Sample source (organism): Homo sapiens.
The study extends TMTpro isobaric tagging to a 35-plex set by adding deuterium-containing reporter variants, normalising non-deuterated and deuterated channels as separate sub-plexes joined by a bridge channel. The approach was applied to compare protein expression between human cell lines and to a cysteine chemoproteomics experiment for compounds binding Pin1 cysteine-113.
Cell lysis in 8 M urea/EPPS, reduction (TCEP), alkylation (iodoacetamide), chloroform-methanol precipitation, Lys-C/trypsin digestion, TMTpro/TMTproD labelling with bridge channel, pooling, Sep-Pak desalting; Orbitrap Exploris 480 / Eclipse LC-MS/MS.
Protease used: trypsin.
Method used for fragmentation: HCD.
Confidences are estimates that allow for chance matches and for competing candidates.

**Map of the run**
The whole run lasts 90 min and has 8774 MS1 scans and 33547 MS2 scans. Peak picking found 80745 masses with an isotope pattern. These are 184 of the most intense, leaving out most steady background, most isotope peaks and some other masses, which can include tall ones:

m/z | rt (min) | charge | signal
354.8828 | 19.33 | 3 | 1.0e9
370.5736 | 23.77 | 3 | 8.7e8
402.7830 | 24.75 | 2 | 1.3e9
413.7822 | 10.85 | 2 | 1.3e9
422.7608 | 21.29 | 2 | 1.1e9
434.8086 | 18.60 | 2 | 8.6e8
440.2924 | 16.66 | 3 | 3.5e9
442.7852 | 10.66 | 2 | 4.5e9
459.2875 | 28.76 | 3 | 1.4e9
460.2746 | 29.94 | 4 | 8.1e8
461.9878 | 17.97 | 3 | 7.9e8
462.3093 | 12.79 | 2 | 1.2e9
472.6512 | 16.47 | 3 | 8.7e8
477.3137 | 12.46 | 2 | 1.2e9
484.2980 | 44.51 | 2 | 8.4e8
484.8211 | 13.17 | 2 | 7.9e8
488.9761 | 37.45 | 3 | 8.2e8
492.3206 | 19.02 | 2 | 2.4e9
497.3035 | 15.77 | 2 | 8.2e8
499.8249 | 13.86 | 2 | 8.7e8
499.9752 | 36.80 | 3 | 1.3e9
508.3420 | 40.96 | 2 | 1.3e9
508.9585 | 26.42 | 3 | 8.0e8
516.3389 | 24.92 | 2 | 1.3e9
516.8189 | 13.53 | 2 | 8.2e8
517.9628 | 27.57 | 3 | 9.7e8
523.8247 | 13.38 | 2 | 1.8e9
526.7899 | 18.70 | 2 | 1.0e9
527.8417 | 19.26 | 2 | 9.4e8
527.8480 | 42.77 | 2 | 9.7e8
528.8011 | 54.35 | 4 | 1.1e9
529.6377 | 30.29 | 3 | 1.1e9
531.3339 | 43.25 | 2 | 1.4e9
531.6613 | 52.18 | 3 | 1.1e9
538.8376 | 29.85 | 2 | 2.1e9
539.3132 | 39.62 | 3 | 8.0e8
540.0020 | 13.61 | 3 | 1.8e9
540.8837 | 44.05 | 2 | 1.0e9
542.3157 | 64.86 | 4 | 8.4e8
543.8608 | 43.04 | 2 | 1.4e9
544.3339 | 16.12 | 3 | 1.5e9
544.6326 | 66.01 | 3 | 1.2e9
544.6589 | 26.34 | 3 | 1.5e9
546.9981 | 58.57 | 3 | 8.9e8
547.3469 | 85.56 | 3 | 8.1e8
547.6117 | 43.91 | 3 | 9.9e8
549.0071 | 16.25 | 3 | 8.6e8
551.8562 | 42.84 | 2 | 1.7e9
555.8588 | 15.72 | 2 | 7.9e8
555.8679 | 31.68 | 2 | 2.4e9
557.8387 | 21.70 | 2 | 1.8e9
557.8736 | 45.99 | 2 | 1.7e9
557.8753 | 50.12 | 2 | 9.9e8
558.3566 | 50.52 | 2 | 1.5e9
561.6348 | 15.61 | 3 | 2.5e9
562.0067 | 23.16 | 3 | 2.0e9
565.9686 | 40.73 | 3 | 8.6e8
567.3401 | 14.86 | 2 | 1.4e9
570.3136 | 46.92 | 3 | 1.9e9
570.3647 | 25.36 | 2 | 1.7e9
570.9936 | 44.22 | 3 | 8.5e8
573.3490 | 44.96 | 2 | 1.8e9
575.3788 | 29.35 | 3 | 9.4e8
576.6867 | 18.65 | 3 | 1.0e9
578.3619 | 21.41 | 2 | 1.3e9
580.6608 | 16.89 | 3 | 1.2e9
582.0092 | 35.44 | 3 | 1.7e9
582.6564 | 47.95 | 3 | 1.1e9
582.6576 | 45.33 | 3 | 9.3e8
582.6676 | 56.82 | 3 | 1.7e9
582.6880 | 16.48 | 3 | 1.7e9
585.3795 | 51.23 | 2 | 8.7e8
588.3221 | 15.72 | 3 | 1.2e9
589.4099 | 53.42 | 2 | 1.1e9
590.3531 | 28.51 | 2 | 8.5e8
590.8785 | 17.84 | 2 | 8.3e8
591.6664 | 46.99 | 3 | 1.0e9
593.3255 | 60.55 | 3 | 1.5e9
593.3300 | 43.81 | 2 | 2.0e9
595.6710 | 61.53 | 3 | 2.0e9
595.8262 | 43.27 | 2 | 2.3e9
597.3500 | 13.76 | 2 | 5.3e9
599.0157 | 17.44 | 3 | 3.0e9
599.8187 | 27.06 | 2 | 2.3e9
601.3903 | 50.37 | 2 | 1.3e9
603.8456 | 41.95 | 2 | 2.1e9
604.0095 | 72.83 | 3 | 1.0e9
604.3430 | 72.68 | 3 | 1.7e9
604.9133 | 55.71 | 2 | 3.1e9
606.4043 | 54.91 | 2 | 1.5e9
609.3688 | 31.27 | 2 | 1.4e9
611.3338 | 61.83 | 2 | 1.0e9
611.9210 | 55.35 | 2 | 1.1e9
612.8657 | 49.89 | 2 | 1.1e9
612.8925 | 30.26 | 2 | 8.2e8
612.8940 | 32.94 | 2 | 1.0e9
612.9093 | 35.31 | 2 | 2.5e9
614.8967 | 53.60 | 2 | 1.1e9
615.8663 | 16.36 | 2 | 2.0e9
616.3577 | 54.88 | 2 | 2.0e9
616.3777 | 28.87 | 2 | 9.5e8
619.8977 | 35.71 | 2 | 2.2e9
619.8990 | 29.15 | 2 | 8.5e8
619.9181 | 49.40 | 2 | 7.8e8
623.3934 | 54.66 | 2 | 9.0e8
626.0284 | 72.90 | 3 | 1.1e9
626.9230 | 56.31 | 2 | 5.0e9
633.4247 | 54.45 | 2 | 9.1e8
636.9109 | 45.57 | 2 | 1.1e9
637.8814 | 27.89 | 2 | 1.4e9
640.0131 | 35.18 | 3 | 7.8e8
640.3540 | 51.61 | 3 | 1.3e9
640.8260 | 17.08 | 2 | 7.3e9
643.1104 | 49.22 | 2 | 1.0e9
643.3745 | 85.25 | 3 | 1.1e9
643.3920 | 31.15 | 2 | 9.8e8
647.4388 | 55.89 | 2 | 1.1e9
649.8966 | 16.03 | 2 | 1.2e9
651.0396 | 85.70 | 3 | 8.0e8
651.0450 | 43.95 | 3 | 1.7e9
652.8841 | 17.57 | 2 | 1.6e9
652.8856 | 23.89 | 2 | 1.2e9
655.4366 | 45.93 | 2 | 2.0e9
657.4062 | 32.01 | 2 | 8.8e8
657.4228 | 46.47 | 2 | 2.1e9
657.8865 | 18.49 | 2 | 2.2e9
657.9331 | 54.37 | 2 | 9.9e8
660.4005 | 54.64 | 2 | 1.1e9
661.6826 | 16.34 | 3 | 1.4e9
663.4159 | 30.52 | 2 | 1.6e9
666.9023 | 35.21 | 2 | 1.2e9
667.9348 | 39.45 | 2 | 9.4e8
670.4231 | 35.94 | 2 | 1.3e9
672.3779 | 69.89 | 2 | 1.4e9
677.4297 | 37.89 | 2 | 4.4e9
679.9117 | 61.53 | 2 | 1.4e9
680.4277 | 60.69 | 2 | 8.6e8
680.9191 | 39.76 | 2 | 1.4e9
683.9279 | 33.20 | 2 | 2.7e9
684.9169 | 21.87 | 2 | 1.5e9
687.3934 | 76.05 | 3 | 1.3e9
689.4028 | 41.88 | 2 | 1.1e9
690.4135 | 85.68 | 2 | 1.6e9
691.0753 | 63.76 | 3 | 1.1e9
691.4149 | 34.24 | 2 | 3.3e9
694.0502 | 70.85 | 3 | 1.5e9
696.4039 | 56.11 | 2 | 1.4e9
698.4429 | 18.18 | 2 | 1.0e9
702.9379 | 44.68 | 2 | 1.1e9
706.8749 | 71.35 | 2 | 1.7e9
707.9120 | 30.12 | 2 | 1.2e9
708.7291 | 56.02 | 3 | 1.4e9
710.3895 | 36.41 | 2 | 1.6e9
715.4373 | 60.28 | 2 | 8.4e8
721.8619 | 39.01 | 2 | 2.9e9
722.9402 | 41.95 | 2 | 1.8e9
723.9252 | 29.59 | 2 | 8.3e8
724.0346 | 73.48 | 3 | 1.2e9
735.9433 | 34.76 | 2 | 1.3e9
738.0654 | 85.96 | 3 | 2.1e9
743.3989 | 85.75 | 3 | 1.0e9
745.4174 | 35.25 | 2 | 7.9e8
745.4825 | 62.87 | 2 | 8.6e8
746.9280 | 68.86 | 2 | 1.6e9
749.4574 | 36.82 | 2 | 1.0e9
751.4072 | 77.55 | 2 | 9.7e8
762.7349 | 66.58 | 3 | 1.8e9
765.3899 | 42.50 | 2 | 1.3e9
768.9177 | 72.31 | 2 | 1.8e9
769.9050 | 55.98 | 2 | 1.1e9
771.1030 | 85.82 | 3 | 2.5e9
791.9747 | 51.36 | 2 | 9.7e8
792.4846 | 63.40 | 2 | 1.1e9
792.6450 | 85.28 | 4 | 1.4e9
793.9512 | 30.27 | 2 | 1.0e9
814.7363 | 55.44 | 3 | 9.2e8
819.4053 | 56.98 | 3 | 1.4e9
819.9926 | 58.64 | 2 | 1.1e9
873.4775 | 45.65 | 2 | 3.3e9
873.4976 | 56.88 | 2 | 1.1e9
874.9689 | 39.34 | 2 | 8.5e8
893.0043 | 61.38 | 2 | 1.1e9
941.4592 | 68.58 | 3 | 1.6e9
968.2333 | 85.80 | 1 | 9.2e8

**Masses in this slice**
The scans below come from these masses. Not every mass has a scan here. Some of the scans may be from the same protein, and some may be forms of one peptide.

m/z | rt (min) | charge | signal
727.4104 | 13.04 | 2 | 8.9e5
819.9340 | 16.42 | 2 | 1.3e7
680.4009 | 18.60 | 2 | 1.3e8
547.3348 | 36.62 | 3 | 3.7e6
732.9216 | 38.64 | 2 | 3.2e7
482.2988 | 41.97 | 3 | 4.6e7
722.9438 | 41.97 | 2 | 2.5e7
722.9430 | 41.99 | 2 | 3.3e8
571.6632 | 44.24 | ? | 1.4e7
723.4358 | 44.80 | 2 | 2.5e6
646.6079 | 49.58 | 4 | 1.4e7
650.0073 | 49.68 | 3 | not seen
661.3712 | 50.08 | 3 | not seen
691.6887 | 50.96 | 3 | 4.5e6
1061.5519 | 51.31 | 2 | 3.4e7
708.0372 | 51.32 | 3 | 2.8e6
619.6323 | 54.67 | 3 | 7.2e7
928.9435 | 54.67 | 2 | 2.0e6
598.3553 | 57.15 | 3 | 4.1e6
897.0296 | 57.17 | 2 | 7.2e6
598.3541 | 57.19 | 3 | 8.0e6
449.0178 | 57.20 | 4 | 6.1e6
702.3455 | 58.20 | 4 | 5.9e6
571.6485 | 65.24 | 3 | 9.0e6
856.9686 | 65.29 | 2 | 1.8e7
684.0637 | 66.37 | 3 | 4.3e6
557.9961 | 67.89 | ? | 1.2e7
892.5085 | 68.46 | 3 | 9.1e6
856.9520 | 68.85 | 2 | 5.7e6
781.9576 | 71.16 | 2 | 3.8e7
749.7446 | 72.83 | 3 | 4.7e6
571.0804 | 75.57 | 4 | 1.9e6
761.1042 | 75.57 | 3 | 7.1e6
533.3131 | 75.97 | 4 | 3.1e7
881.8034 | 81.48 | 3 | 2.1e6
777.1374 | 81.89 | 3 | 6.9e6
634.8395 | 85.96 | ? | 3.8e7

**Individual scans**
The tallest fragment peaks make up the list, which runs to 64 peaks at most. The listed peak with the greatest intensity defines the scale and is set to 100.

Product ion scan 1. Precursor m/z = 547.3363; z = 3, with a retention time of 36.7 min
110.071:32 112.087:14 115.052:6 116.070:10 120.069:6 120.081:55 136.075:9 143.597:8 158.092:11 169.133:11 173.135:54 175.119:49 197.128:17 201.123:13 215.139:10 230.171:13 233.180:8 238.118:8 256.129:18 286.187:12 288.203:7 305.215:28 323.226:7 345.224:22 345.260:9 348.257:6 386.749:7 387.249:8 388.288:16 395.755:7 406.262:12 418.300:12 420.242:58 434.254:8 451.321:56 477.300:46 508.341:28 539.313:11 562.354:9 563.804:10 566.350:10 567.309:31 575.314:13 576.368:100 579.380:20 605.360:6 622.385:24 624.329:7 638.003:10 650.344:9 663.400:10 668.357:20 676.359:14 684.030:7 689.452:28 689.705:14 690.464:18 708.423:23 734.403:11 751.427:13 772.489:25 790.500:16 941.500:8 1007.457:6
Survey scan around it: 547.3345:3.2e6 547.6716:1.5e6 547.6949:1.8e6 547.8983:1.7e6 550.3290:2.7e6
Proposed sequence: (+304.21)-TAVITVENGK(+304.21)
Match probability: 99%
From: Kynurenine/alpha-aminoadipate aminotransferase, mitochondrial (AADAT, Q8N5Z0)
Fragment ions: 305.22: tag ion; 406.26: b1; 451.32: y1; 477.30: b2; 508.34: y2; 576.37: b3; 605.36: y3-NH3; 622.39: y3; 689.45: b4; 734.40: y4-NH3; 751.43: y4; 772.49: b5-H2O; 790.50: b5

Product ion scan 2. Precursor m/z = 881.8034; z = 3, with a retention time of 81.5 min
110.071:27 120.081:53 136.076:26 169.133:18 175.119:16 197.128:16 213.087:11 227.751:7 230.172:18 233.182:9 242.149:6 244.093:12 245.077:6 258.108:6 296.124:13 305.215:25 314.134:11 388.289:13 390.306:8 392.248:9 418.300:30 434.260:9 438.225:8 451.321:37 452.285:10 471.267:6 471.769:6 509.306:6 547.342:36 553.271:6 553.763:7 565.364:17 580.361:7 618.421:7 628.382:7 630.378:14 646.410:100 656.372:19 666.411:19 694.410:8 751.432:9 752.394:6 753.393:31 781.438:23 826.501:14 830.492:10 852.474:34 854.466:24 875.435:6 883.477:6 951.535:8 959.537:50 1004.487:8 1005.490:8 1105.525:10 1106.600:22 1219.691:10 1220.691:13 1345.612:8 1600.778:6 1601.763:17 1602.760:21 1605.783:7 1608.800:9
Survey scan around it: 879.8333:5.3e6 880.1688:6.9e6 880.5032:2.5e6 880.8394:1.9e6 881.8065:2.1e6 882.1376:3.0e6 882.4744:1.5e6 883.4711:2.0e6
Proposed sequence: (+304.21)-LEVPSEFLQDETVADTNK(+304.21)
Match probability: 99%
From: Intraflagellar transport protein 81 homolog (IFT81, Q8WYA0)
Fragment ions: 120.08: F immonium; 169.13: int. VP-CO; 197.13: int. VP; 242.15: int. LQ; 244.09: int. QD; 245.08: int. DE; 296.12: int. PSE-H2O; 305.22: tag ion; 314.13: int. PSE; 390.31: a1; 418.30: b1; 451.32: y1; 547.34: b2; 565.36: y2; 618.42: a3; 646.41: b3; 666.41: y3; 781.44: y4; 830.49: b5; 852.47: y5; 951.54: y6; 959.54: b6; 1106.60: b7; 1219.69: b8; 1220.69: b8 13C

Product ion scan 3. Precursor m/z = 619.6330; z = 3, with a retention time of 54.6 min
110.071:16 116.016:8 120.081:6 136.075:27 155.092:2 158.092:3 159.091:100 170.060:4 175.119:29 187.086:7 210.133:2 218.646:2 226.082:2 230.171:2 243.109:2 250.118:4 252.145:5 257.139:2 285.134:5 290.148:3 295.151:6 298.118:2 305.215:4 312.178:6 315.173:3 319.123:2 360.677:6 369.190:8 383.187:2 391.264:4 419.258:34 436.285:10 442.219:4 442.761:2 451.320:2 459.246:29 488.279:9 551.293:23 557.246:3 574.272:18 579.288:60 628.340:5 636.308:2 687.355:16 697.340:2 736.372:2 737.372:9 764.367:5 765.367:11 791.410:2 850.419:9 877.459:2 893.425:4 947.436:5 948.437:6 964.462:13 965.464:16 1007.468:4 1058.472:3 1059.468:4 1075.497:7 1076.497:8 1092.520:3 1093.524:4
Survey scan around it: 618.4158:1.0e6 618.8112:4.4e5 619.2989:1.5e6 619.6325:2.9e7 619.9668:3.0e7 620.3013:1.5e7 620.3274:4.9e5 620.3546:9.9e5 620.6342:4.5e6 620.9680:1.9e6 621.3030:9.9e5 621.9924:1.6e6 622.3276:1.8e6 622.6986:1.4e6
Proposed sequence: (+304.21)-NC(+57.02)WQNYLDFHR
Match probability: 99%
From: Cytochrome c oxidase subunit 6B1 (COX6B1, P14854)
Fragment ions: 110.07: H immonium; 120.08: F immonium; 136.08: Y immonium; 158.09: y1-NH3; 159.09: W immonium; 175.12: y1; 243.11: int. QN; 257.14: int. FH-CO; 285.13: int. FH; 295.15: y2-NH3; 305.22: tag ion; 312.18: y2; 391.26: a1; 419.26: b1; 442.22: y3-NH3; 459.25: y3; 551.29: a2; 557.25: y4-NH3; 574.27: y4; 579.29: b2; 687.36: y5; 737.37: a3; 765.37: b3; 850.42: y6; 893.43: b4; 947.44: y7-NH3; 948.44: y7-NH3 13C; 964.46: y7; 1007.47: b5; 1075.50: y8-NH3; 1076.50: y8-NH3 13C; 1092.52: y8

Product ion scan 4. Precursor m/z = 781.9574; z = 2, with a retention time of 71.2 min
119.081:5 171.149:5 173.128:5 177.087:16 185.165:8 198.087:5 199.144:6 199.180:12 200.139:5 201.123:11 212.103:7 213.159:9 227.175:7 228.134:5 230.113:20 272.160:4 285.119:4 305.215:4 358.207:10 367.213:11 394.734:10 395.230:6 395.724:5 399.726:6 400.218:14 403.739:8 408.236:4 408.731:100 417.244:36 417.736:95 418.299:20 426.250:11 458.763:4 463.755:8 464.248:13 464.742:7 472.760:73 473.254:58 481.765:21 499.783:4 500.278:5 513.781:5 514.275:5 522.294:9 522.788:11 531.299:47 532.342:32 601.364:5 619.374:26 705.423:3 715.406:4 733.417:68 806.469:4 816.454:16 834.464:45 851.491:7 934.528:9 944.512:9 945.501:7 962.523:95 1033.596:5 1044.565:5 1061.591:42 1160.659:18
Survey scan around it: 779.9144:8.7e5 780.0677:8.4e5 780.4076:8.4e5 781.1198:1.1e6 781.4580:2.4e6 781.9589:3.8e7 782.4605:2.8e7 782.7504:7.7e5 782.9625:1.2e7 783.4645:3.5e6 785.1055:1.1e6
Proposed sequence: (+304.21)-LNSNTQVVLLSA
Match probability: 99%
From: Eukaryotic initiation factor 4A-I (EIF4A1, P60842)
Fragment ions: 177.09: y2; 272.16: y3-H2O; 305.22: tag ion; 418.30: b1; 532.34: b2; 601.36: b3-H2O; 619.37: b3; 705.42: a4; 715.41: b4-H2O; 733.42: b4; 806.47: a5; 816.45: b5-H2O; 834.46: b5; 934.53: a6; 944.51: b6-H2O; 945.50: b6-NH3; 962.52: b6; 1033.60: a7; 1044.57: b7-NH3; 1061.59: b7; 1160.66: b8

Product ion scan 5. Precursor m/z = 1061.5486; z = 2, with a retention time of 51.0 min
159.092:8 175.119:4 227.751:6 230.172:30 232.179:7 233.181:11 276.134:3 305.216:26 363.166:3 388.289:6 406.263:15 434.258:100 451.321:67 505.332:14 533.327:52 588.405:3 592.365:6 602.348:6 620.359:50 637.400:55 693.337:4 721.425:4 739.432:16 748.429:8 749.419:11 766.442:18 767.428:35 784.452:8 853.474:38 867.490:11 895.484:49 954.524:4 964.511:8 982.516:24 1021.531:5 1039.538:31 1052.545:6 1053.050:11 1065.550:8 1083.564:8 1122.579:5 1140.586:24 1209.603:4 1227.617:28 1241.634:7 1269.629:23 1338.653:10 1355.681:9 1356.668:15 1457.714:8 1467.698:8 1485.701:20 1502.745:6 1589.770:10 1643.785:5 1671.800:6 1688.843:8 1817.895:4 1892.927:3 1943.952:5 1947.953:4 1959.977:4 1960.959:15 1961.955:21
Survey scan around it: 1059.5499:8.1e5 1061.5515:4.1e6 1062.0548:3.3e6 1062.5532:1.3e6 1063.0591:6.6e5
Proposed sequence: (+304.21)-EVSFQSTGESEWK(+304.21)
Match probability: 99%
From: Complement component 1 Q subcomponent-binding protein, mitochondrial (C1QBP, Q07021)
Fragment ions: 159.09: W immonium; 276.13: int. FQ; 305.22: tag ion; 363.17: int. SFQ; 406.26: a1; 434.26: b1; 451.32: y1; 505.33: a2; 533.33: b2; 592.37: a3; 602.35: b3-H2O; 620.36: b3; 637.40: y2; 739.43: a4; 748.43: y3-H2O; 749.42: b4-H2O; 766.44: y3; 767.43: b4; 853.47: y4; 867.49: a5; 895.48: b5; 954.52: a6; 964.51: b6-H2O; 982.52: b6; 1021.53: y6-H2O; 1039.54: y6; 1052.55: precursor-H2O^2; 1053.05: precursor-H2O^2 13C; 1065.55: b7-H2O; 1083.56: b7; 1122.58: b8-H2O; 1140.59: b8; 1209.60: y8-H2O; 1227.62: y8; 1241.63: a9; 1269.63: b9; 1338.65: b10-H2O; 1355.68: y9; 1356.67: b10; 1457.71: a11; 1467.70: b11-H2O; 1485.70: b11; 1502.75: y10; 1589.77: y11; 1688.84: y12

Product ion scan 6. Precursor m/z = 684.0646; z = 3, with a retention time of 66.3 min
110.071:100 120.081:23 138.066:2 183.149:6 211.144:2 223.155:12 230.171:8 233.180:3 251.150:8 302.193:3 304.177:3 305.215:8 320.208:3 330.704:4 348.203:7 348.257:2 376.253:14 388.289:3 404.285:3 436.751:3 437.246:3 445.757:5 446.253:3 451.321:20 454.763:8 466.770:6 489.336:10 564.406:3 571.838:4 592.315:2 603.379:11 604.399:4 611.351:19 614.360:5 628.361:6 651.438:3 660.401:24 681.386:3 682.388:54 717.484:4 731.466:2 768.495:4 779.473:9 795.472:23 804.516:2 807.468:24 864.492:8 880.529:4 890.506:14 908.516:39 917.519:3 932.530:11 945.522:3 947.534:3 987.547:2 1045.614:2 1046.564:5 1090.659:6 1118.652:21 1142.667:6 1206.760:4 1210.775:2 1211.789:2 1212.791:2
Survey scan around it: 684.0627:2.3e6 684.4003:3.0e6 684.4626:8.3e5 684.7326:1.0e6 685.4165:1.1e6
Proposed sequence: (+304.21)-ALNGFTPLHIAC(+57.02)K(+304.21)
Match probability: 99%
From: Ankyrin-3 (ANK3, Q12955) (or a close relative)
Fragment ions: 110.07: H immonium; 120.08: F immonium; 183.15: int. PL-CO; 211.14: int. PL; 223.16: int. LH-CO; 251.15: int. LH; 305.22: tag ion; 348.20: int. PLH; 348.26: a1; 376.25: b1; 451.32: y1; 466.77: y5^2; 489.34: b2; 571.84: y7^2; 603.38: b3; 611.35: y2; 628.36: b9^2; 660.40: b4; 682.39: y3; 779.47: a5; 795.47: y4; 807.47: b5; 890.51: b6-H2O; 908.52: b6; 932.53: y5; 1045.61: y6; 1090.66: a8; 1118.65: b8; 1142.67: y7

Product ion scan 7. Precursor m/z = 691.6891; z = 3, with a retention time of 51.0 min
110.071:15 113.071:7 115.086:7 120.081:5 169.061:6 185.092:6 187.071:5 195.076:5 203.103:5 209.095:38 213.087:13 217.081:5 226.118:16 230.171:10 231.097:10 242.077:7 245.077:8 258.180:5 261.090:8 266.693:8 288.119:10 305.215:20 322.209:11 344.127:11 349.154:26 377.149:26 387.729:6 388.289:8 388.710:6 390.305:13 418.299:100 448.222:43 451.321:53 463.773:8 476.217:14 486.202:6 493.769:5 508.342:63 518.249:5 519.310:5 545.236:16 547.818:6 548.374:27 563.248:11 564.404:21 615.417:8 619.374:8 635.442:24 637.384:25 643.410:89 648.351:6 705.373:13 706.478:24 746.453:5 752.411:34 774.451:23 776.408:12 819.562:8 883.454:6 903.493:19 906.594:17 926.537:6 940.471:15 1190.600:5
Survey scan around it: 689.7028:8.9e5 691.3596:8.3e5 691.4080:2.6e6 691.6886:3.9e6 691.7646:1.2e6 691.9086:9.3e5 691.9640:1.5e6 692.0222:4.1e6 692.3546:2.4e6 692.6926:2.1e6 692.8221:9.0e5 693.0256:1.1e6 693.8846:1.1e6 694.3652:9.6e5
Proposed sequence: (+304.21)-LPQMETEGMDEGK(+304.21)
Match probability: 99%
From: E3 ubiquitin-protein ligase UBR4 (UBR4, Q5T4S7)
Fragment ions: 169.06: int. EG-H2O; 187.07: int. EG; 203.10: int. ET-CO; 213.09: int. ET-H2O; 217.08: int. DE-CO; 226.12: int. PQ; 231.10: int. ET; 245.08: int. DE; 261.09: int. ME; 288.12: int. TEG; 305.22: tag ion; 390.31: a1; 418.30: b1; 451.32: y1; 486.20: int. PQME; 508.34: y2; 615.42: a3; 619.37: y3-H2O; 637.38: y3; 643.41: b3; 746.45: a4; 752.41: y4; 774.45: b4; 883.45: y5; 903.49: b5; 940.47: y6; 1190.60: b8

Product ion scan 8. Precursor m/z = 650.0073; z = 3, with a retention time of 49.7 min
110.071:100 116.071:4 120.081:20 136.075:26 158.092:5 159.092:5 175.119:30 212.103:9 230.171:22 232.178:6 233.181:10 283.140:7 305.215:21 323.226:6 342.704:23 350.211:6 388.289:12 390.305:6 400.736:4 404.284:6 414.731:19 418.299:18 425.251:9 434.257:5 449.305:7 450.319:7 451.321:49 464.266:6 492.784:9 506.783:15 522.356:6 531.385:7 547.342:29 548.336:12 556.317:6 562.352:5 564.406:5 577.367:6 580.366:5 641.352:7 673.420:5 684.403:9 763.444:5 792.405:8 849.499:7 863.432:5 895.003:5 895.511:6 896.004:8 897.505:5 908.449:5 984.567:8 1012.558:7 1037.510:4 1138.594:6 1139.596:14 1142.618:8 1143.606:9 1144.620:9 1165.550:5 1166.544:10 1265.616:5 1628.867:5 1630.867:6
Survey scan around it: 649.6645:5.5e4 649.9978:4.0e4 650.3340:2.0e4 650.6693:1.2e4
Proposed sequence: (+304.21)-IEHVEQNTEEFLR
Match probability: 98%
From: Protein mono-ADP-ribosyltransferase PARP4 (PARP4, Q9UKK3)
Fragment ions: 110.07: H immonium; 120.08: F immonium; 158.09: y1-NH3; 175.12: y1; 305.22: tag ion; 342.70: b3^2; 390.31: a1; 418.30: b1; 547.34: b2; 684.40: b3; 908.45: y7; 1165.55: y9

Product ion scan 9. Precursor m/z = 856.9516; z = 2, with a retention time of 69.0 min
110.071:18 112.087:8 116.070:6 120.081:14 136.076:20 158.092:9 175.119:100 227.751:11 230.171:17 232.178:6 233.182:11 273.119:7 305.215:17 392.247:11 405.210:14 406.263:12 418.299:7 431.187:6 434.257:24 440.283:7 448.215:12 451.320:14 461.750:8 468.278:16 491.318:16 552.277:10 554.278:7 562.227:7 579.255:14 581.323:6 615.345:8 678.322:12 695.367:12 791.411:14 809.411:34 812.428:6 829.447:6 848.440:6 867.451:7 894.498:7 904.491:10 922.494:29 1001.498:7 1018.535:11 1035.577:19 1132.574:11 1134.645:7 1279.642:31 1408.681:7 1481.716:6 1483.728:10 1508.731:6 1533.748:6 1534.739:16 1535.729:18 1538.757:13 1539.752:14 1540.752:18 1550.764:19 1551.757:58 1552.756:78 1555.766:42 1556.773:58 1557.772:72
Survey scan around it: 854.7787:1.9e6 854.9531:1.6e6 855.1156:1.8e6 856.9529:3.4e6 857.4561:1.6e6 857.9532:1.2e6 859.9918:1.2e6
Proposed sequence: (+304.21)-EFNNLLVMGTDR
Match probability: 99%
From: Liprin-alpha-1 (PPFIA1, Q13136)
Fragment ions: 112.09: R-NH3 immonium; 120.08: F immonium; 158.09: y1-NH3; 175.12: y1; 273.12: y2-NH3; 305.22: tag ion; 406.26: a1; 431.19: y4-NH3; 434.26: b1; 440.28: int. NLLV; 448.22: y4; 562.23: y5-NH3; 579.26: y5; 581.32: b2; 678.32: y6; 695.37: b3; 791.41: y7; 809.41: b4; 848.44: precursor-NH3^2; 894.50: a5; 904.49: y8; 922.49: b5; 1001.50: y9-NH3; 1018.54: y9; 1035.58: b6; 1132.57: y10; 1134.65: b7; 1279.64: y11

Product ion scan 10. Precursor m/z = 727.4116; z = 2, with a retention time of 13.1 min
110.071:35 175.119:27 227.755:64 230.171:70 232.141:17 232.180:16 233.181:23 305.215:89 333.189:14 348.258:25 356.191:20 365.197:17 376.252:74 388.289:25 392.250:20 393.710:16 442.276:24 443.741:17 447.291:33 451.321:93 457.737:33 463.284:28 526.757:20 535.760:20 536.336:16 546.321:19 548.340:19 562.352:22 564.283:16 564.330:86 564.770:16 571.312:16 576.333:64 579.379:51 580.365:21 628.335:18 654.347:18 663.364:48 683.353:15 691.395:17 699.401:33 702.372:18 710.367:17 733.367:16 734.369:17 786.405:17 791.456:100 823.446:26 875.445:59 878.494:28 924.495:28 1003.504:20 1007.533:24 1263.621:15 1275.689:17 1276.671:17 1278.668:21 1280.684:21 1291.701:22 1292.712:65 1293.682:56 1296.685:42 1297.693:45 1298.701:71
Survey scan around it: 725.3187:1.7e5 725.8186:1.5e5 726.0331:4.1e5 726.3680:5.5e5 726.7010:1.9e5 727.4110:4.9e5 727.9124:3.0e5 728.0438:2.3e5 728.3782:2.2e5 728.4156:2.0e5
Proposed sequence: (+304.21)-AAESPDQK(+304.21)
Match probability: 99%
From: Monocarboxylate transporter 1 (SLC16A1, P53985)
Fragment ions: 305.22: tag ion; 348.26: a1; 376.25: b1; 447.29: b2; 451.32: y1; 548.34: a3; 562.35: y2-NH3; 576.33: b3; 579.38: y2; 663.36: b4; 791.46: y4; 875.45: b6; 878.49: y5; 1003.50: b7; 1007.53: y6

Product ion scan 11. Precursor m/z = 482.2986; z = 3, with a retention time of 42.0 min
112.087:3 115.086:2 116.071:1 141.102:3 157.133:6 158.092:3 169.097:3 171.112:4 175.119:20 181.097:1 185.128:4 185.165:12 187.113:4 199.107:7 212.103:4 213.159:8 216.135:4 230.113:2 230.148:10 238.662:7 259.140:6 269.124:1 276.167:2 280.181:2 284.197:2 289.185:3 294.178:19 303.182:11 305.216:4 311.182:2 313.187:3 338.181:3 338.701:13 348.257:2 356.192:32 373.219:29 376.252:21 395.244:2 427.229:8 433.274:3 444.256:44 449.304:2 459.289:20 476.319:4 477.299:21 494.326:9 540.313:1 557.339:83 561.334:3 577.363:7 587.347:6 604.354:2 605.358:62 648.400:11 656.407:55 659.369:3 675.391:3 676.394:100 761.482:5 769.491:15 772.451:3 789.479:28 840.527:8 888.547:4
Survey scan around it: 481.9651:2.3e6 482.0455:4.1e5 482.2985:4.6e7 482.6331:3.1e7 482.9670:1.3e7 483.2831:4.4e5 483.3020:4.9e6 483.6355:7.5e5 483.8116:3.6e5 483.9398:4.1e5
Proposed sequence: (+304.21)-ATQALVLAPTR
Match probability: 99%
From: Eukaryotic initiation factor 4A-I (EIF4A1, P60842)
Fragment ions: 112.09: R-NH3 immonium; 141.10: int. AP-CO; 157.13: int. AL-CO; 158.09: y1-NH3; 169.10: int. AP; 171.11: int. PT-CO; 175.12: y1; 181.10: int. PT-H2O; 185.13: int. AL; 185.17: int. LV-CO; 187.11: y3^2; 199.11: int. PT; 212.10: int. TQ-H2O; 213.16: int. LV; 230.11: int. TQ; 259.14: y2-NH3; 276.17: y2; 284.20: int. ALV; 305.22: tag ion; 313.19: int. QAL; 348.26: a1; 356.19: y3-NH3; 373.22: y3; 376.25: b1; 427.23: y4-NH3; 444.26: y4; 449.30: a2; 459.29: b2-H2O; 477.30: b2; 540.31: y5-NH3; 557.34: y5; 577.36: a3; 587.35: b3-H2O; 605.36: b3; 648.40: a4; 656.41: y6; 659.37: b4-NH3; 676.39: b4; 761.48: a5; 769.49: y7; 772.45: b5-NH3; 789.48: b5; 840.53: y8; 888.55: b6

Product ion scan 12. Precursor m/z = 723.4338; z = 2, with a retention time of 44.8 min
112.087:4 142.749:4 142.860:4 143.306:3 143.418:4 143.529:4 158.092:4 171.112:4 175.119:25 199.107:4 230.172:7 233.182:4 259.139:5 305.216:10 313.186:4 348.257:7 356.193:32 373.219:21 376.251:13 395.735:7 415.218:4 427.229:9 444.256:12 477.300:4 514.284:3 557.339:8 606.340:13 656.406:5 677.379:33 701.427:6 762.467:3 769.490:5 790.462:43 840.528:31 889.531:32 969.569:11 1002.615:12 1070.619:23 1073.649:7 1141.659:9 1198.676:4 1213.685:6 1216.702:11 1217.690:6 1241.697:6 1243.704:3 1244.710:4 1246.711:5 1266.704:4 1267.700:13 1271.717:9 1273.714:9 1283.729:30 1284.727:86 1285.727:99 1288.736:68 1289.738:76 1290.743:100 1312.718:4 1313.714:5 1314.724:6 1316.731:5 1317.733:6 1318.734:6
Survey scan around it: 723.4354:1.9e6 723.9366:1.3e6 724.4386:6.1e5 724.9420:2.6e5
Compared with scan 11, the neutral mass is about 0.98 Da heavier. The peaks in common include that scan's b2, y1, y3, y4, y5, y6, y7 and y8. Shifted by that mass: scan 11's b3 to 606.34, b4 to 677.38, b5 to 790.46, b6 to 889.53.
Proposed sequence: (+304.21)-ATQ(+0.98)ALVLAPTR
Match probability: 99%
From: Eukaryotic initiation factor 4A-I (EIF4A1, P60842)
Fragment ions: 112.09: R-NH3 immonium; 158.09: y1-NH3; 175.12: y1; 259.14: y2-NH3; 305.22: tag ion; 348.26: a1; 356.19: y3-NH3; 373.22: y3; 376.25: b1; 415.22: int. TQ(+0.98)AL; 427.23: y4-NH3; 444.26: y4; 477.30: b2; 557.34: y5; 606.34: b3; 656.41: y6; 677.38: b4; 762.47: a5; 769.49: y7; 790.46: b5; 840.53: y8; 889.53: b6; 969.57: y9; 1002.62: b7; 1070.62: y10; 1073.65: b8

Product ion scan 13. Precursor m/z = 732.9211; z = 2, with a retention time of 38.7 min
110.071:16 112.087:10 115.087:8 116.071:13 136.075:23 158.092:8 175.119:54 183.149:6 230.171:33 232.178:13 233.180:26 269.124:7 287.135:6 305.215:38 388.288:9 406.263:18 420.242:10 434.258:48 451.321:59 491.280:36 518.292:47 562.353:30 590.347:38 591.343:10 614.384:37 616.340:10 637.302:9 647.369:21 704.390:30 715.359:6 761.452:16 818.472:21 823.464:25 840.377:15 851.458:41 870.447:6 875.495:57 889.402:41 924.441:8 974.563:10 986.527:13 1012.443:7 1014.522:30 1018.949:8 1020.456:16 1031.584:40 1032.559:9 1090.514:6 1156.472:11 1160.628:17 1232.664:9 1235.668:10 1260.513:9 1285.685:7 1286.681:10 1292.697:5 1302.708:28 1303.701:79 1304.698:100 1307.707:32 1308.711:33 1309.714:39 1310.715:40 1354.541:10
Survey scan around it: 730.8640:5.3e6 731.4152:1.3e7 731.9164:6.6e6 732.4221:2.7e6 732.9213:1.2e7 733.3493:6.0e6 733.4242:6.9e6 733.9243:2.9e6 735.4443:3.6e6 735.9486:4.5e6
Proposed sequence: (+304.21)-EGVGGFYK(+304.21)
Match probability: 99%
From: Solute carrier family 25 member 32 (SLC25A32, Q9H2D1)
Fragment ions: 136.08: Y immonium; 305.22: tag ion; 406.26: a1; 434.26: b1; 451.32: y1; 491.28: b2; 562.35: a3; 590.35: b3; 614.38: y2; 647.37: b4; 704.39: b5; 761.45: y3; 818.47: y4; 823.46: a6; 851.46: b6; 875.50: y5; 974.56: y6; 986.53: a7; 1014.52: b7; 1031.58: y7

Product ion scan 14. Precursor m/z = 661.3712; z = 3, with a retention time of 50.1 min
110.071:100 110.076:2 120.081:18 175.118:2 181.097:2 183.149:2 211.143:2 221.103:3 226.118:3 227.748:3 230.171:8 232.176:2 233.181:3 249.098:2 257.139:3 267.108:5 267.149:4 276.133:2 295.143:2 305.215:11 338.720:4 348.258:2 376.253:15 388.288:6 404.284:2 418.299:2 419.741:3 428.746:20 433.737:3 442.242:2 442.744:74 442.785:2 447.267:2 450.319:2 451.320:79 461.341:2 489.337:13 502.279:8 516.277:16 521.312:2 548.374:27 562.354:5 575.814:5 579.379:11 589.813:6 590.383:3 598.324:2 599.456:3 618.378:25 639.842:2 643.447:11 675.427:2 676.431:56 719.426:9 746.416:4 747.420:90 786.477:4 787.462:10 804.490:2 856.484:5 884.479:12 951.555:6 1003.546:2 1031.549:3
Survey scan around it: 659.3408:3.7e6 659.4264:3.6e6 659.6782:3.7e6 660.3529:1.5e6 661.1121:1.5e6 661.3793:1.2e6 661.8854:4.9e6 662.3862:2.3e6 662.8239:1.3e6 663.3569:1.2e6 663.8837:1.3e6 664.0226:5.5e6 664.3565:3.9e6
Proposed sequence: (+304.21)-AIEEHFFQPQK(+304.21)
Match probability: 99%
From: Phosphopentomutase (PGM2, Q96G03)
Fragment ions: 110.07: H immonium; 120.08: F immonium; 226.12: int. QP; 249.10: int. EH-H2O; 267.11: int. EH; 267.15: int. FF-CO; 276.13: int. FQ; 295.14: int. FF; 305.22: tag ion; 338.72: y3^2; 348.26: a1; 376.25: b1; 433.74: b5-H2O^2; 442.74: b5^2; 451.32: y1; 461.34: a2; 489.34: b2; 516.28: b6^2; 562.35: y2-NH3; 579.38: y2; 589.81: b7^2; 590.38: a3; 618.38: b3; 676.43: y3; 719.43: a4; 747.42: b4; 786.48: y4-H2O; 787.46: y4-NH3; 804.49: y4; 856.48: a5; 884.48: b5; 951.56: y5; 1031.55: b6

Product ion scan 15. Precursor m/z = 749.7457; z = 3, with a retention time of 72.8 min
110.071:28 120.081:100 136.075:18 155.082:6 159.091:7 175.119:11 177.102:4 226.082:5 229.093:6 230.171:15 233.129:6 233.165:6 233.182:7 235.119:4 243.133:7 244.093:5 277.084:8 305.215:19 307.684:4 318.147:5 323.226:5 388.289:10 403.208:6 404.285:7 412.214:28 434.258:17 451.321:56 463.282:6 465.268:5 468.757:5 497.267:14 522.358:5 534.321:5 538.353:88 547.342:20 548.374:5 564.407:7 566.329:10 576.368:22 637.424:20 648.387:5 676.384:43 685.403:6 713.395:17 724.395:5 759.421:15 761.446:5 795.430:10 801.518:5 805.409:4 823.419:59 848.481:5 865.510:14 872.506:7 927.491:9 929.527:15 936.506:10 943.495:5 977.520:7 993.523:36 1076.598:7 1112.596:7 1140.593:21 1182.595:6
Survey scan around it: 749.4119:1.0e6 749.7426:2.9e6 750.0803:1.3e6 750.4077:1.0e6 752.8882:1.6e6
Proposed sequence: (+304.21)-ELEM(+15.99)IGFIENNVSK(+304.21)
Match probability: 99%
From: Pachytene checkpoint protein 2 homolog (TRIP13, Q15645)
Fragment ions: 120.08: F immonium; 226.08: int. EN-H2O; 229.09: int. NN; 243.13: int. LE; 244.09: int. EN; 277.08: int. EM(+15.99); 305.22: tag ion; 318.15: int. M(+15.99)IG; 434.26: b1; 451.32: y1; 538.35: y2; 547.34: b2; 637.42: y3; 648.39: a3; 676.38: b3; 759.42: b4-CH4SO; 795.43: a4; 805.41: b4-H2O; 823.42: b4; 848.48: y5-NH3; 865.51: y5; 872.51: b5-CH4SO; 929.53: b6-CH4SO; 936.51: b5; 977.52: y6-NH3; 993.52: b6; 1076.60: b7-CH4SO; 1112.60: a7; 1140.59: b7

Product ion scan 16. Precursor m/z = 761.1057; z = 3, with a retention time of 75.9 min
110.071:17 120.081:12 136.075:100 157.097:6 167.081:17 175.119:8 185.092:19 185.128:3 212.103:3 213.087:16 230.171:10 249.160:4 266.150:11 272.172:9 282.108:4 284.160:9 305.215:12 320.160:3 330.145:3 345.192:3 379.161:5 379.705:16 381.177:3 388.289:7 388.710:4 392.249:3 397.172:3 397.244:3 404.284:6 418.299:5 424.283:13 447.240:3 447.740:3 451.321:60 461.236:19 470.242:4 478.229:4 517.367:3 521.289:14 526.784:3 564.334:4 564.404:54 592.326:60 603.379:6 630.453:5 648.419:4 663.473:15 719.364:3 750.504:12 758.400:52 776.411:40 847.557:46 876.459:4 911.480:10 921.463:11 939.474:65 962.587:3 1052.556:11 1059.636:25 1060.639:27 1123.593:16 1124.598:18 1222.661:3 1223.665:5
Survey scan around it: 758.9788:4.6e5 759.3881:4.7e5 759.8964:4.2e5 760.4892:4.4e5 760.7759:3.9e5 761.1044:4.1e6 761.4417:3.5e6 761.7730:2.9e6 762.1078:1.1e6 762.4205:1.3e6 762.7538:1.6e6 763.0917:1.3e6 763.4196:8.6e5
Proposed sequence: (+304.21)-SEAPSYIAVPDPSVLK(+304.21)
Match probability: 99%
From: Sex comb on midleg-like protein 2 (SCML2, Q9UQR0)
Fragment ions: 136.08: Y immonium; 157.10: int. PS-CO; 167.08: int. PS-H2O; 185.09: int. PS; 185.13: int. IA; 213.09: int. PD; 266.15: int. PSV-H2O; 284.16: int. PSV; 305.22: tag ion; 392.25: b1; 397.17: int. PDPS; 397.24: int. PSVL; 424.28: y5^2; 451.32: y1; 461.24: int. PSYI; 521.29: b2; 564.33: a3; 564.40: y2; 592.33: b3; 663.47: y3; 750.50: y4; 758.40: b5-H2O; 776.41: b5; 847.56: y5; 911.48: a6; 921.46: b6-H2O; 939.47: b6; 962.59: y6; 1052.56: b7; 1059.64: y7; 1060.64: y7 13C; 1123.59: b8; 1124.60: b8 13C; 1222.66: b9; 1223.67: b9 13C

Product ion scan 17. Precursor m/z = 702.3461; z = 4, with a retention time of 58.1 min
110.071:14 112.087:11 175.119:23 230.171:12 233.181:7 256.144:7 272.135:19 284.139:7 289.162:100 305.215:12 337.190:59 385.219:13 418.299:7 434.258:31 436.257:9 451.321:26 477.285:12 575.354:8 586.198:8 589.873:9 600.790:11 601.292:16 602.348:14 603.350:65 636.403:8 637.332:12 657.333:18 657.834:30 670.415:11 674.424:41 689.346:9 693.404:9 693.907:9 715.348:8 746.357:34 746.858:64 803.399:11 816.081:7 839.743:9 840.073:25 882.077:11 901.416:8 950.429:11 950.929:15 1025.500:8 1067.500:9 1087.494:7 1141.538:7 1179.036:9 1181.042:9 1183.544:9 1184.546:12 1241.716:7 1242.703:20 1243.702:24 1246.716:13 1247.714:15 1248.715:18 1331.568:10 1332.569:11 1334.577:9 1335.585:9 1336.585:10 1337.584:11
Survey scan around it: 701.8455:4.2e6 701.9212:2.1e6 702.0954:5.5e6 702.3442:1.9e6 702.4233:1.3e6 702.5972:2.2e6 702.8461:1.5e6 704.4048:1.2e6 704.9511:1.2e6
Proposed sequence: (+304.21)-SMNLRPEEDDIPWEDLRDNR selected as M+2
Match probability: 90%
From: N-alpha-acetyltransferase 25, NatB auxiliary subunit (NAA25, Q14CX7)
Fragment ions: 112.09: R-NH3 immonium; 175.12: y1; 272.14: y2-NH3; 289.16: y2; 305.22: tag ion; 337.19: y5^2; 385.22: int. DLR; 586.20: int. PEEDD; 600.79: y9^2; 601.29: y9^2 13C; 637.33: b3; 657.33: y10^2; 657.83: y10^2 13C; 746.36: b10^2; 746.86: b10^2 13C; 1141.54: y18^2; 1183.54: y9-NH3; 1184.55: y9-NH3 13C

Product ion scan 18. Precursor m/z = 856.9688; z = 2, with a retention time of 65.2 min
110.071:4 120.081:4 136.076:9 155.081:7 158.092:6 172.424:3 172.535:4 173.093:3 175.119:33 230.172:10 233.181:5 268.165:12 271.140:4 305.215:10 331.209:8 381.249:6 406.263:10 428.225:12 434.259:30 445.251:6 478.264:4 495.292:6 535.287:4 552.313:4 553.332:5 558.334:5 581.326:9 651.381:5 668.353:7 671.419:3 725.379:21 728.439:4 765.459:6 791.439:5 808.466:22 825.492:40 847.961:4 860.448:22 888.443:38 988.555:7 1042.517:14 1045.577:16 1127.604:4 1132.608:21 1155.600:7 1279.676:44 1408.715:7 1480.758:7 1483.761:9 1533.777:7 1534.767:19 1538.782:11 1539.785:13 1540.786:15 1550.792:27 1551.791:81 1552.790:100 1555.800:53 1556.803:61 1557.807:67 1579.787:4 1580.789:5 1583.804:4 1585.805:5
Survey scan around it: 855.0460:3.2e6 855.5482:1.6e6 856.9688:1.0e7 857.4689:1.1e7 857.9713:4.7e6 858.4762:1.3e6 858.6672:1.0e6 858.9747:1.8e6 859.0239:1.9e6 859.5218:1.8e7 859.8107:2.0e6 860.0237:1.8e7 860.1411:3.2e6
Proposed sequence: (+304.21)-EFSGYPGLLNGVR
Match probability: 99%
From: WD repeat-containing protein 89 (WDR89, Q96FK6)
Fragment ions: 120.08: F immonium; 136.08: Y immonium; 158.09: y1-NH3; 175.12: y1; 268.17: int. PGL; 271.14: int. NGV; 305.22: tag ion; 331.21: y3; 381.25: int. PGLL; 406.26: a1; 428.23: y4-NH3; 434.26: b1; 445.25: y4; 495.29: int. PGLLN; 552.31: int. PGLLNG; 553.33: a2; 558.33: y5; 581.33: b2; 668.35: b3; 671.42: y6; 725.38: b4; 728.44: y7; 808.47: y8-NH3; 825.49: y8; 847.96: precursor-H2O^2; 860.45: a5; 888.44: b5; 988.56: y9; 1042.52: b7; 1045.58: y10; 1127.60: a8; 1132.61: y11; 1155.60: b8; 1279.68: y12

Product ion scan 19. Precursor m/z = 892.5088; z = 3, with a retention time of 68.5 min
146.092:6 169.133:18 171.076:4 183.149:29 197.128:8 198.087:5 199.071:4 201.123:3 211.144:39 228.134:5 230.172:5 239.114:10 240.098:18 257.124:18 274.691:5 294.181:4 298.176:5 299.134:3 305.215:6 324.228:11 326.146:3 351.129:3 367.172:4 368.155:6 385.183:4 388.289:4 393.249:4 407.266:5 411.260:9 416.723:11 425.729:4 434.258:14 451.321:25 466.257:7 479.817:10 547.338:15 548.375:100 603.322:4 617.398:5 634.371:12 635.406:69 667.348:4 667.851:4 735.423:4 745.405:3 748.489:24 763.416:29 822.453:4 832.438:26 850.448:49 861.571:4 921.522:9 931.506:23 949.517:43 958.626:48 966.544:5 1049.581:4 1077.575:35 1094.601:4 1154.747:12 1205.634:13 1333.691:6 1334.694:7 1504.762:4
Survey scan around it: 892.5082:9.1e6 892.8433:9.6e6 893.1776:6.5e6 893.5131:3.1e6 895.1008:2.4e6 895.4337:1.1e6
Proposed sequence: (+304.21)-ELSESVQQQSTPVPLISPK(+304.21)
Match probability: 99%
From: MYND-type zinc finger-containing chromatin reader ZMYND8 (ZMYND8, Q9ULU4)
Fragment ions: 169.13: int. PV-CO; 183.15: int. PL-CO; 197.13: int. PV; 201.12: int. LS; 211.14: int. PL; 228.13: int. VQ; 257.12: int. QQ; 274.69: y2^2; 294.18: int. PVP; 298.18: int. TPV; 305.22: tag ion; 324.23: int. PLI; 385.18: int. QQQ; 407.27: int. PVPL; 411.26: int. PLIS; 434.26: b1; 451.32: y1; 479.82: y6^2; 547.34: b2; 548.38: y2; 617.40: y3-H2O; 634.37: b3; 635.41: y3; 735.42: a4; 745.41: b4-H2O; 748.49: y4; 763.42: b4; 822.45: a5; 832.44: b5-H2O; 850.45: b5; 861.57: y5; 921.52: a6; 931.51: b6-H2O; 949.52: b6; 958.63: y6; 1049.58: a7; 1077.58: b7; 1154.75: y8; 1205.63: b8; 1333.69: b9; 1334.69: b9 13C

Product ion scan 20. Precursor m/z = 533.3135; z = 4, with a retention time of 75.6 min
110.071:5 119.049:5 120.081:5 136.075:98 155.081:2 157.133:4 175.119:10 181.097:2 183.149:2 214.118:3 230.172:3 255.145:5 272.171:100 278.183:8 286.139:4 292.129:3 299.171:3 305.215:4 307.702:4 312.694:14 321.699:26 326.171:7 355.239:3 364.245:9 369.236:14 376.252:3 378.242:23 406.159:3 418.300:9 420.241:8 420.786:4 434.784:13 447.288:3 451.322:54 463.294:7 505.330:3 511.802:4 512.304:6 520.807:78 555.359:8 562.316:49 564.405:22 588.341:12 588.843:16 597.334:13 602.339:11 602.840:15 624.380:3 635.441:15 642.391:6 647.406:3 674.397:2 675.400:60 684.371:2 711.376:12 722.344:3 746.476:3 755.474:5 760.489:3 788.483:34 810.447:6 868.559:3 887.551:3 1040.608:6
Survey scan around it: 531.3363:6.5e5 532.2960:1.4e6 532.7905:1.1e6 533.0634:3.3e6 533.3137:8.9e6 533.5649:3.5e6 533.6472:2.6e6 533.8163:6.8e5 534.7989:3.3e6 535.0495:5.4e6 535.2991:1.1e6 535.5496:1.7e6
Proposed sequence: (+304.21)-LHSLLGDYYQAIK(+304.21) selected as M+1
Match probability: 99%
From: Eukaryotic translation initiation factor 3 subunit L (EIF3L, Q9Y262)
Fragment ions: 110.07: H immonium; 136.08: Y immonium; 278.18: b2^2; 286.14: int. LGD; 292.13: int. YQ; 305.22: tag ion; 312.69: b3-H2O^2; 321.70: b3^2; 369.24: b4-H2O^2; 378.24: b4^2; 418.30: b1; 434.78: b5^2; 451.32: y1; 463.29: b6^2; 511.80: b7-H2O^2; 512.30: b7-H2O^2 13C; 520.81: b7^2; 555.36: b2; 564.41: y2; 602.34: b8^2; 602.84: b8^2 13C; 624.38: b3-H2O; 635.44: y3; 642.39: b3; 746.48: y4-NH3; 755.47: b4; 868.56: b5; 1040.61: b7

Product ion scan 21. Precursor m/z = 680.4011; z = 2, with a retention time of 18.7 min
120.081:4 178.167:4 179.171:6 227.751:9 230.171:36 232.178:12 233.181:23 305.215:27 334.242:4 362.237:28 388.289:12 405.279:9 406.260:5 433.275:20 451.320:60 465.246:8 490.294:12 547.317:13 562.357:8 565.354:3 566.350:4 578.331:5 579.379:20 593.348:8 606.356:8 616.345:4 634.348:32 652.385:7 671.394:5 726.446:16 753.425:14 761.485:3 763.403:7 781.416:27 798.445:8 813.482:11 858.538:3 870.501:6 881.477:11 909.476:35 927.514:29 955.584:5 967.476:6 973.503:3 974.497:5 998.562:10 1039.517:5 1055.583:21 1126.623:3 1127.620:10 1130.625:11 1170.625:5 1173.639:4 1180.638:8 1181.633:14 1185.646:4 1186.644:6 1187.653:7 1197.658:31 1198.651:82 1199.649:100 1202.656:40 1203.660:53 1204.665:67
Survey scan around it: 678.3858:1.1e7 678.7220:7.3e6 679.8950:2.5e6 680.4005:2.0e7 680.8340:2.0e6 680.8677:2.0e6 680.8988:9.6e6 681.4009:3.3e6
Proposed sequence: (+304.21)-GAGGSFQK(+304.21)
Match probability: 99%
From: Secretory carrier-associated membrane protein 4 (SCAMP4, Q969E2)
Fragment ions: 120.08: F immonium; 305.22: tag ion; 334.24: a1; 362.24: b1; 405.28: a2; 433.28: b2; 451.32: y1; 490.29: b3; 547.32: b4; 562.36: y2-NH3; 579.38: y2; 606.36: a5; 634.35: b5; 671.39: precursor-H2O^2; 726.45: y3; 753.43: a6; 763.40: b6-H2O; 781.42: b6; 813.48: y4; 870.50: y5; 881.48: a7; 909.48: b7; 927.51: y6; 998.56: y7

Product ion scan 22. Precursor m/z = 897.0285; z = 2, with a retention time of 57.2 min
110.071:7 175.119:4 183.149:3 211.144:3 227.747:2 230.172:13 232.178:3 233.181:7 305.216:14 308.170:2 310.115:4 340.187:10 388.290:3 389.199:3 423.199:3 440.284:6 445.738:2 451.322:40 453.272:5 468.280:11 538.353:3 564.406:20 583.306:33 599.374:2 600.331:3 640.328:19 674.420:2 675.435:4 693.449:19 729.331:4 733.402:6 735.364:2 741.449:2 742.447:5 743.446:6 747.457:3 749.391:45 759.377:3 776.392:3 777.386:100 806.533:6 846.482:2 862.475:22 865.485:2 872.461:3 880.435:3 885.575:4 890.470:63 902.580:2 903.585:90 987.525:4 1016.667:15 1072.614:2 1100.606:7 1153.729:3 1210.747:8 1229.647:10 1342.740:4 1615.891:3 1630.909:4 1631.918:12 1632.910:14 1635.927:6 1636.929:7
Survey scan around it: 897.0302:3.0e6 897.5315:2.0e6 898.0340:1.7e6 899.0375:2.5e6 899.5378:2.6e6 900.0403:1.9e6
Proposed sequence: (+304.21)-YDGHLPIEIK(+304.21)
Match probability: 99%
From: Nicotinamide phosphoribosyltransferase (NAMPT, P43490)
Fragment ions: 110.07: H immonium; 183.15: int. LP-CO; 211.14: int. LP; 305.22: tag ion; 308.17: int. GHL; 310.12: int. DGH; 340.19: int. PIE; 423.20: int. DGHL; 440.28: a1; 445.74: b5^2; 451.32: y1; 453.27: int. LPIE; 468.28: b1; 564.41: y2; 583.31: b2; 640.33: b3; 675.44: y3-H2O; 693.45: y3; 749.39: a4; 759.38: b4-H2O; 777.39: b4; 806.53: y4; 862.48: a5; 872.46: b5-H2O; 885.58: y5-H2O; 890.47: b5; 903.59: y5; 987.53: b6; 1016.67: y6; 1072.61: a7; 1100.61: b7; 1153.73: y7; 1210.75: y8; 1229.65: b8; 1342.74: b9

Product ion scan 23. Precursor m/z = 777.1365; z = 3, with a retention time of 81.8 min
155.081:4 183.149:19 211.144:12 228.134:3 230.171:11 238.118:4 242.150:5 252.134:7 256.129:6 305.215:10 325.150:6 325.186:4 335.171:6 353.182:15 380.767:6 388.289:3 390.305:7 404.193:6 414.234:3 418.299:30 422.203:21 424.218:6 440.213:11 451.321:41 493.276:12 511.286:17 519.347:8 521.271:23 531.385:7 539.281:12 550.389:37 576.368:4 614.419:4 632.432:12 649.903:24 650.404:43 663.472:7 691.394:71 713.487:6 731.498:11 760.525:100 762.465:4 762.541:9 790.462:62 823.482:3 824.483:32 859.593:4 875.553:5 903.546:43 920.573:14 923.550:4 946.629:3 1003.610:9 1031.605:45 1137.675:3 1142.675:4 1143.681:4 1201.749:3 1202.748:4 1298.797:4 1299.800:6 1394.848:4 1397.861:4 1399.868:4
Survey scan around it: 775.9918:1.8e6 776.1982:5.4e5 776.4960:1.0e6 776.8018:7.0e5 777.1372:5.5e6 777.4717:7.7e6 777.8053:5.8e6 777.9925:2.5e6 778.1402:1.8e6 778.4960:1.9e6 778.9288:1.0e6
Proposed sequence: (+304.21)-LTGDVLQPPGTSVPIVK(+304.21)
Match probability: 99%
From: Sex comb on midleg-like protein 2 (SCML2, Q9UQR0)
Fragment ions: 155.08: int. PG; 183.15: int. PI-CO; 211.14: int. PI; 238.12: int. PGT-H2O; 242.15: int. LQ; 252.13: int. PPG; 256.13: int. PGT; 305.22: tag ion; 353.18: int. PPGT; 380.77: y4^2; 390.31: a1; 418.30: b1; 440.21: int. PPGTS; 451.32: y1; 519.35: b2; 539.28: int. PPGTSV; 550.39: y2; 576.37: b3; 649.90: y10^2; 663.47: y3; 691.39: b4; 760.53: y4; 762.47: a5; 790.46: b5; 859.59: y5; 875.55: a6; 903.55: b6; 946.63: y6; 1003.61: a7; 1031.61: b7; 1201.75: y9; 1202.75: y9 13C; 1298.80: y10; 1299.80: y10 13C

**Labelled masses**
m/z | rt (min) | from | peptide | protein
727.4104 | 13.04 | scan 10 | (+304.21)-AAESPDQK(+304.21) | SLC16A1
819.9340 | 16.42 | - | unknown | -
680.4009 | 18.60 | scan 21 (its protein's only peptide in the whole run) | (+304.21)-GAGGSFQK(+304.21) | SCAMP4 (rests on one peptide)
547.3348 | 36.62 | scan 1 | (+304.21)-TAVITVENGK(+304.21) | AADAT
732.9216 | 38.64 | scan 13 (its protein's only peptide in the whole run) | (+304.21)-EGVGGFYK(+304.21) | SLC25A32 (rests on one peptide)
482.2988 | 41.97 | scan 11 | (+304.21)-ATQALVLAPTR | EIF4A1
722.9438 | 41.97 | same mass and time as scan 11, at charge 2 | (+304.21)-ATQALVLAPTR | EIF4A1
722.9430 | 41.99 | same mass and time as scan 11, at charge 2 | (+304.21)-ATQALVLAPTR | EIF4A1
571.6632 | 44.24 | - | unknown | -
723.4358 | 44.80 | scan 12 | (+304.21)-ATQ(+0.98)ALVLAPTR | EIF4A1
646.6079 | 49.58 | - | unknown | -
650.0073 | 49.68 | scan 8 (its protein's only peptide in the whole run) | (+304.21)-IEHVEQNTEEFLR | PARP4 (rests on one peptide)
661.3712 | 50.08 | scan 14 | (+304.21)-AIEEHFFQPQK(+304.21) | PGM2
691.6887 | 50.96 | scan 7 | (+304.21)-LPQMETEGMDEGK(+304.21) | UBR4
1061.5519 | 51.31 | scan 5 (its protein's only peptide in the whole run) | (+304.21)-EVSFQSTGESEWK(+304.21) | C1QBP (rests on one peptide)
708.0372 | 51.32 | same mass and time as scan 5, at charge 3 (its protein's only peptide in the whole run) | (+304.21)-EVSFQSTGESEWK(+304.21) | C1QBP (rests on one peptide)
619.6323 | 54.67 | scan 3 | (+304.21)-NC(+57.02)WQNYLDFHR | COX6B1
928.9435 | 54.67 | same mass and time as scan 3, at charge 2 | (+304.21)-NC(+57.02)WQNYLDFHR | COX6B1
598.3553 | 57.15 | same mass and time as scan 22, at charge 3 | (+304.21)-YDGHLPIEIK(+304.21) | NAMPT
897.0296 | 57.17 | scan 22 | (+304.21)-YDGHLPIEIK(+304.21) | NAMPT
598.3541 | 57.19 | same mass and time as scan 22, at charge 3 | (+304.21)-YDGHLPIEIK(+304.21) | NAMPT
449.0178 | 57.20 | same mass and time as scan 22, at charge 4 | (+304.21)-YDGHLPIEIK(+304.21) | NAMPT
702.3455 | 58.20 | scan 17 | (+304.21)-SMNLRPEEDDIPWEDLRDNR selected as M+2 | NAA25
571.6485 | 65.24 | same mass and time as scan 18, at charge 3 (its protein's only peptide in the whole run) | (+304.21)-EFSGYPGLLNGVR | WDR89 (rests on one peptide)
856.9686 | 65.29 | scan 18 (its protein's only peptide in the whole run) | (+304.21)-EFSGYPGLLNGVR | WDR89 (rests on one peptide)
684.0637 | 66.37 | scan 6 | (+304.21)-ALNGFTPLHIAC(+57.02)K(+304.21) | ANK3 (or a close relative)
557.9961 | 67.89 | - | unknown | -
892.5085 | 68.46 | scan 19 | (+304.21)-ELSESVQQQSTPVPLISPK(+304.21) | ZMYND8
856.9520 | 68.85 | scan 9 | (+304.21)-EFNNLLVMGTDR | PPFIA1
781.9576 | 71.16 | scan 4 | (+304.21)-LNSNTQVVLLSA | EIF4A1
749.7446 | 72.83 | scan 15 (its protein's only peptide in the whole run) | (+304.21)-ELEM(+15.99)IGFIENNVSK(+304.21) | TRIP13 (rests on one peptide)
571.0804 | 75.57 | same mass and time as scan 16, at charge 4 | (+304.21)-SEAPSYIAVPDPSVLK(+304.21) | SCML2
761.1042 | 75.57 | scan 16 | (+304.21)-SEAPSYIAVPDPSVLK(+304.21) | SCML2
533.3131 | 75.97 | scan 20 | (+304.21)-LHSLLGDYYQAIK(+304.21) selected as M+1 | EIF3L
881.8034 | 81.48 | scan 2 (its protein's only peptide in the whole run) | (+304.21)-LEVPSEFLQDETVADTNK(+304.21) | IFT81 (rests on one peptide)
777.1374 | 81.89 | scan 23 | (+304.21)-LTGDVLQPPGTSVPIVK(+304.21) | SCML2
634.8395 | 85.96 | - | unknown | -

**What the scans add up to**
- Scans 4, 11 and 12: 2 peptides of Eukaryotic initiation factor 4A-I (EIF4A1, P60842). These scans cover residues 100-110 and 203-214 of its 406 residues.
- Scans 16 and 23: 2 peptides of Sex comb on midleg-like protein 2 (SCML2, Q9UQR0). These scans cover residues 232-248 and 606-621 of its 700 residues.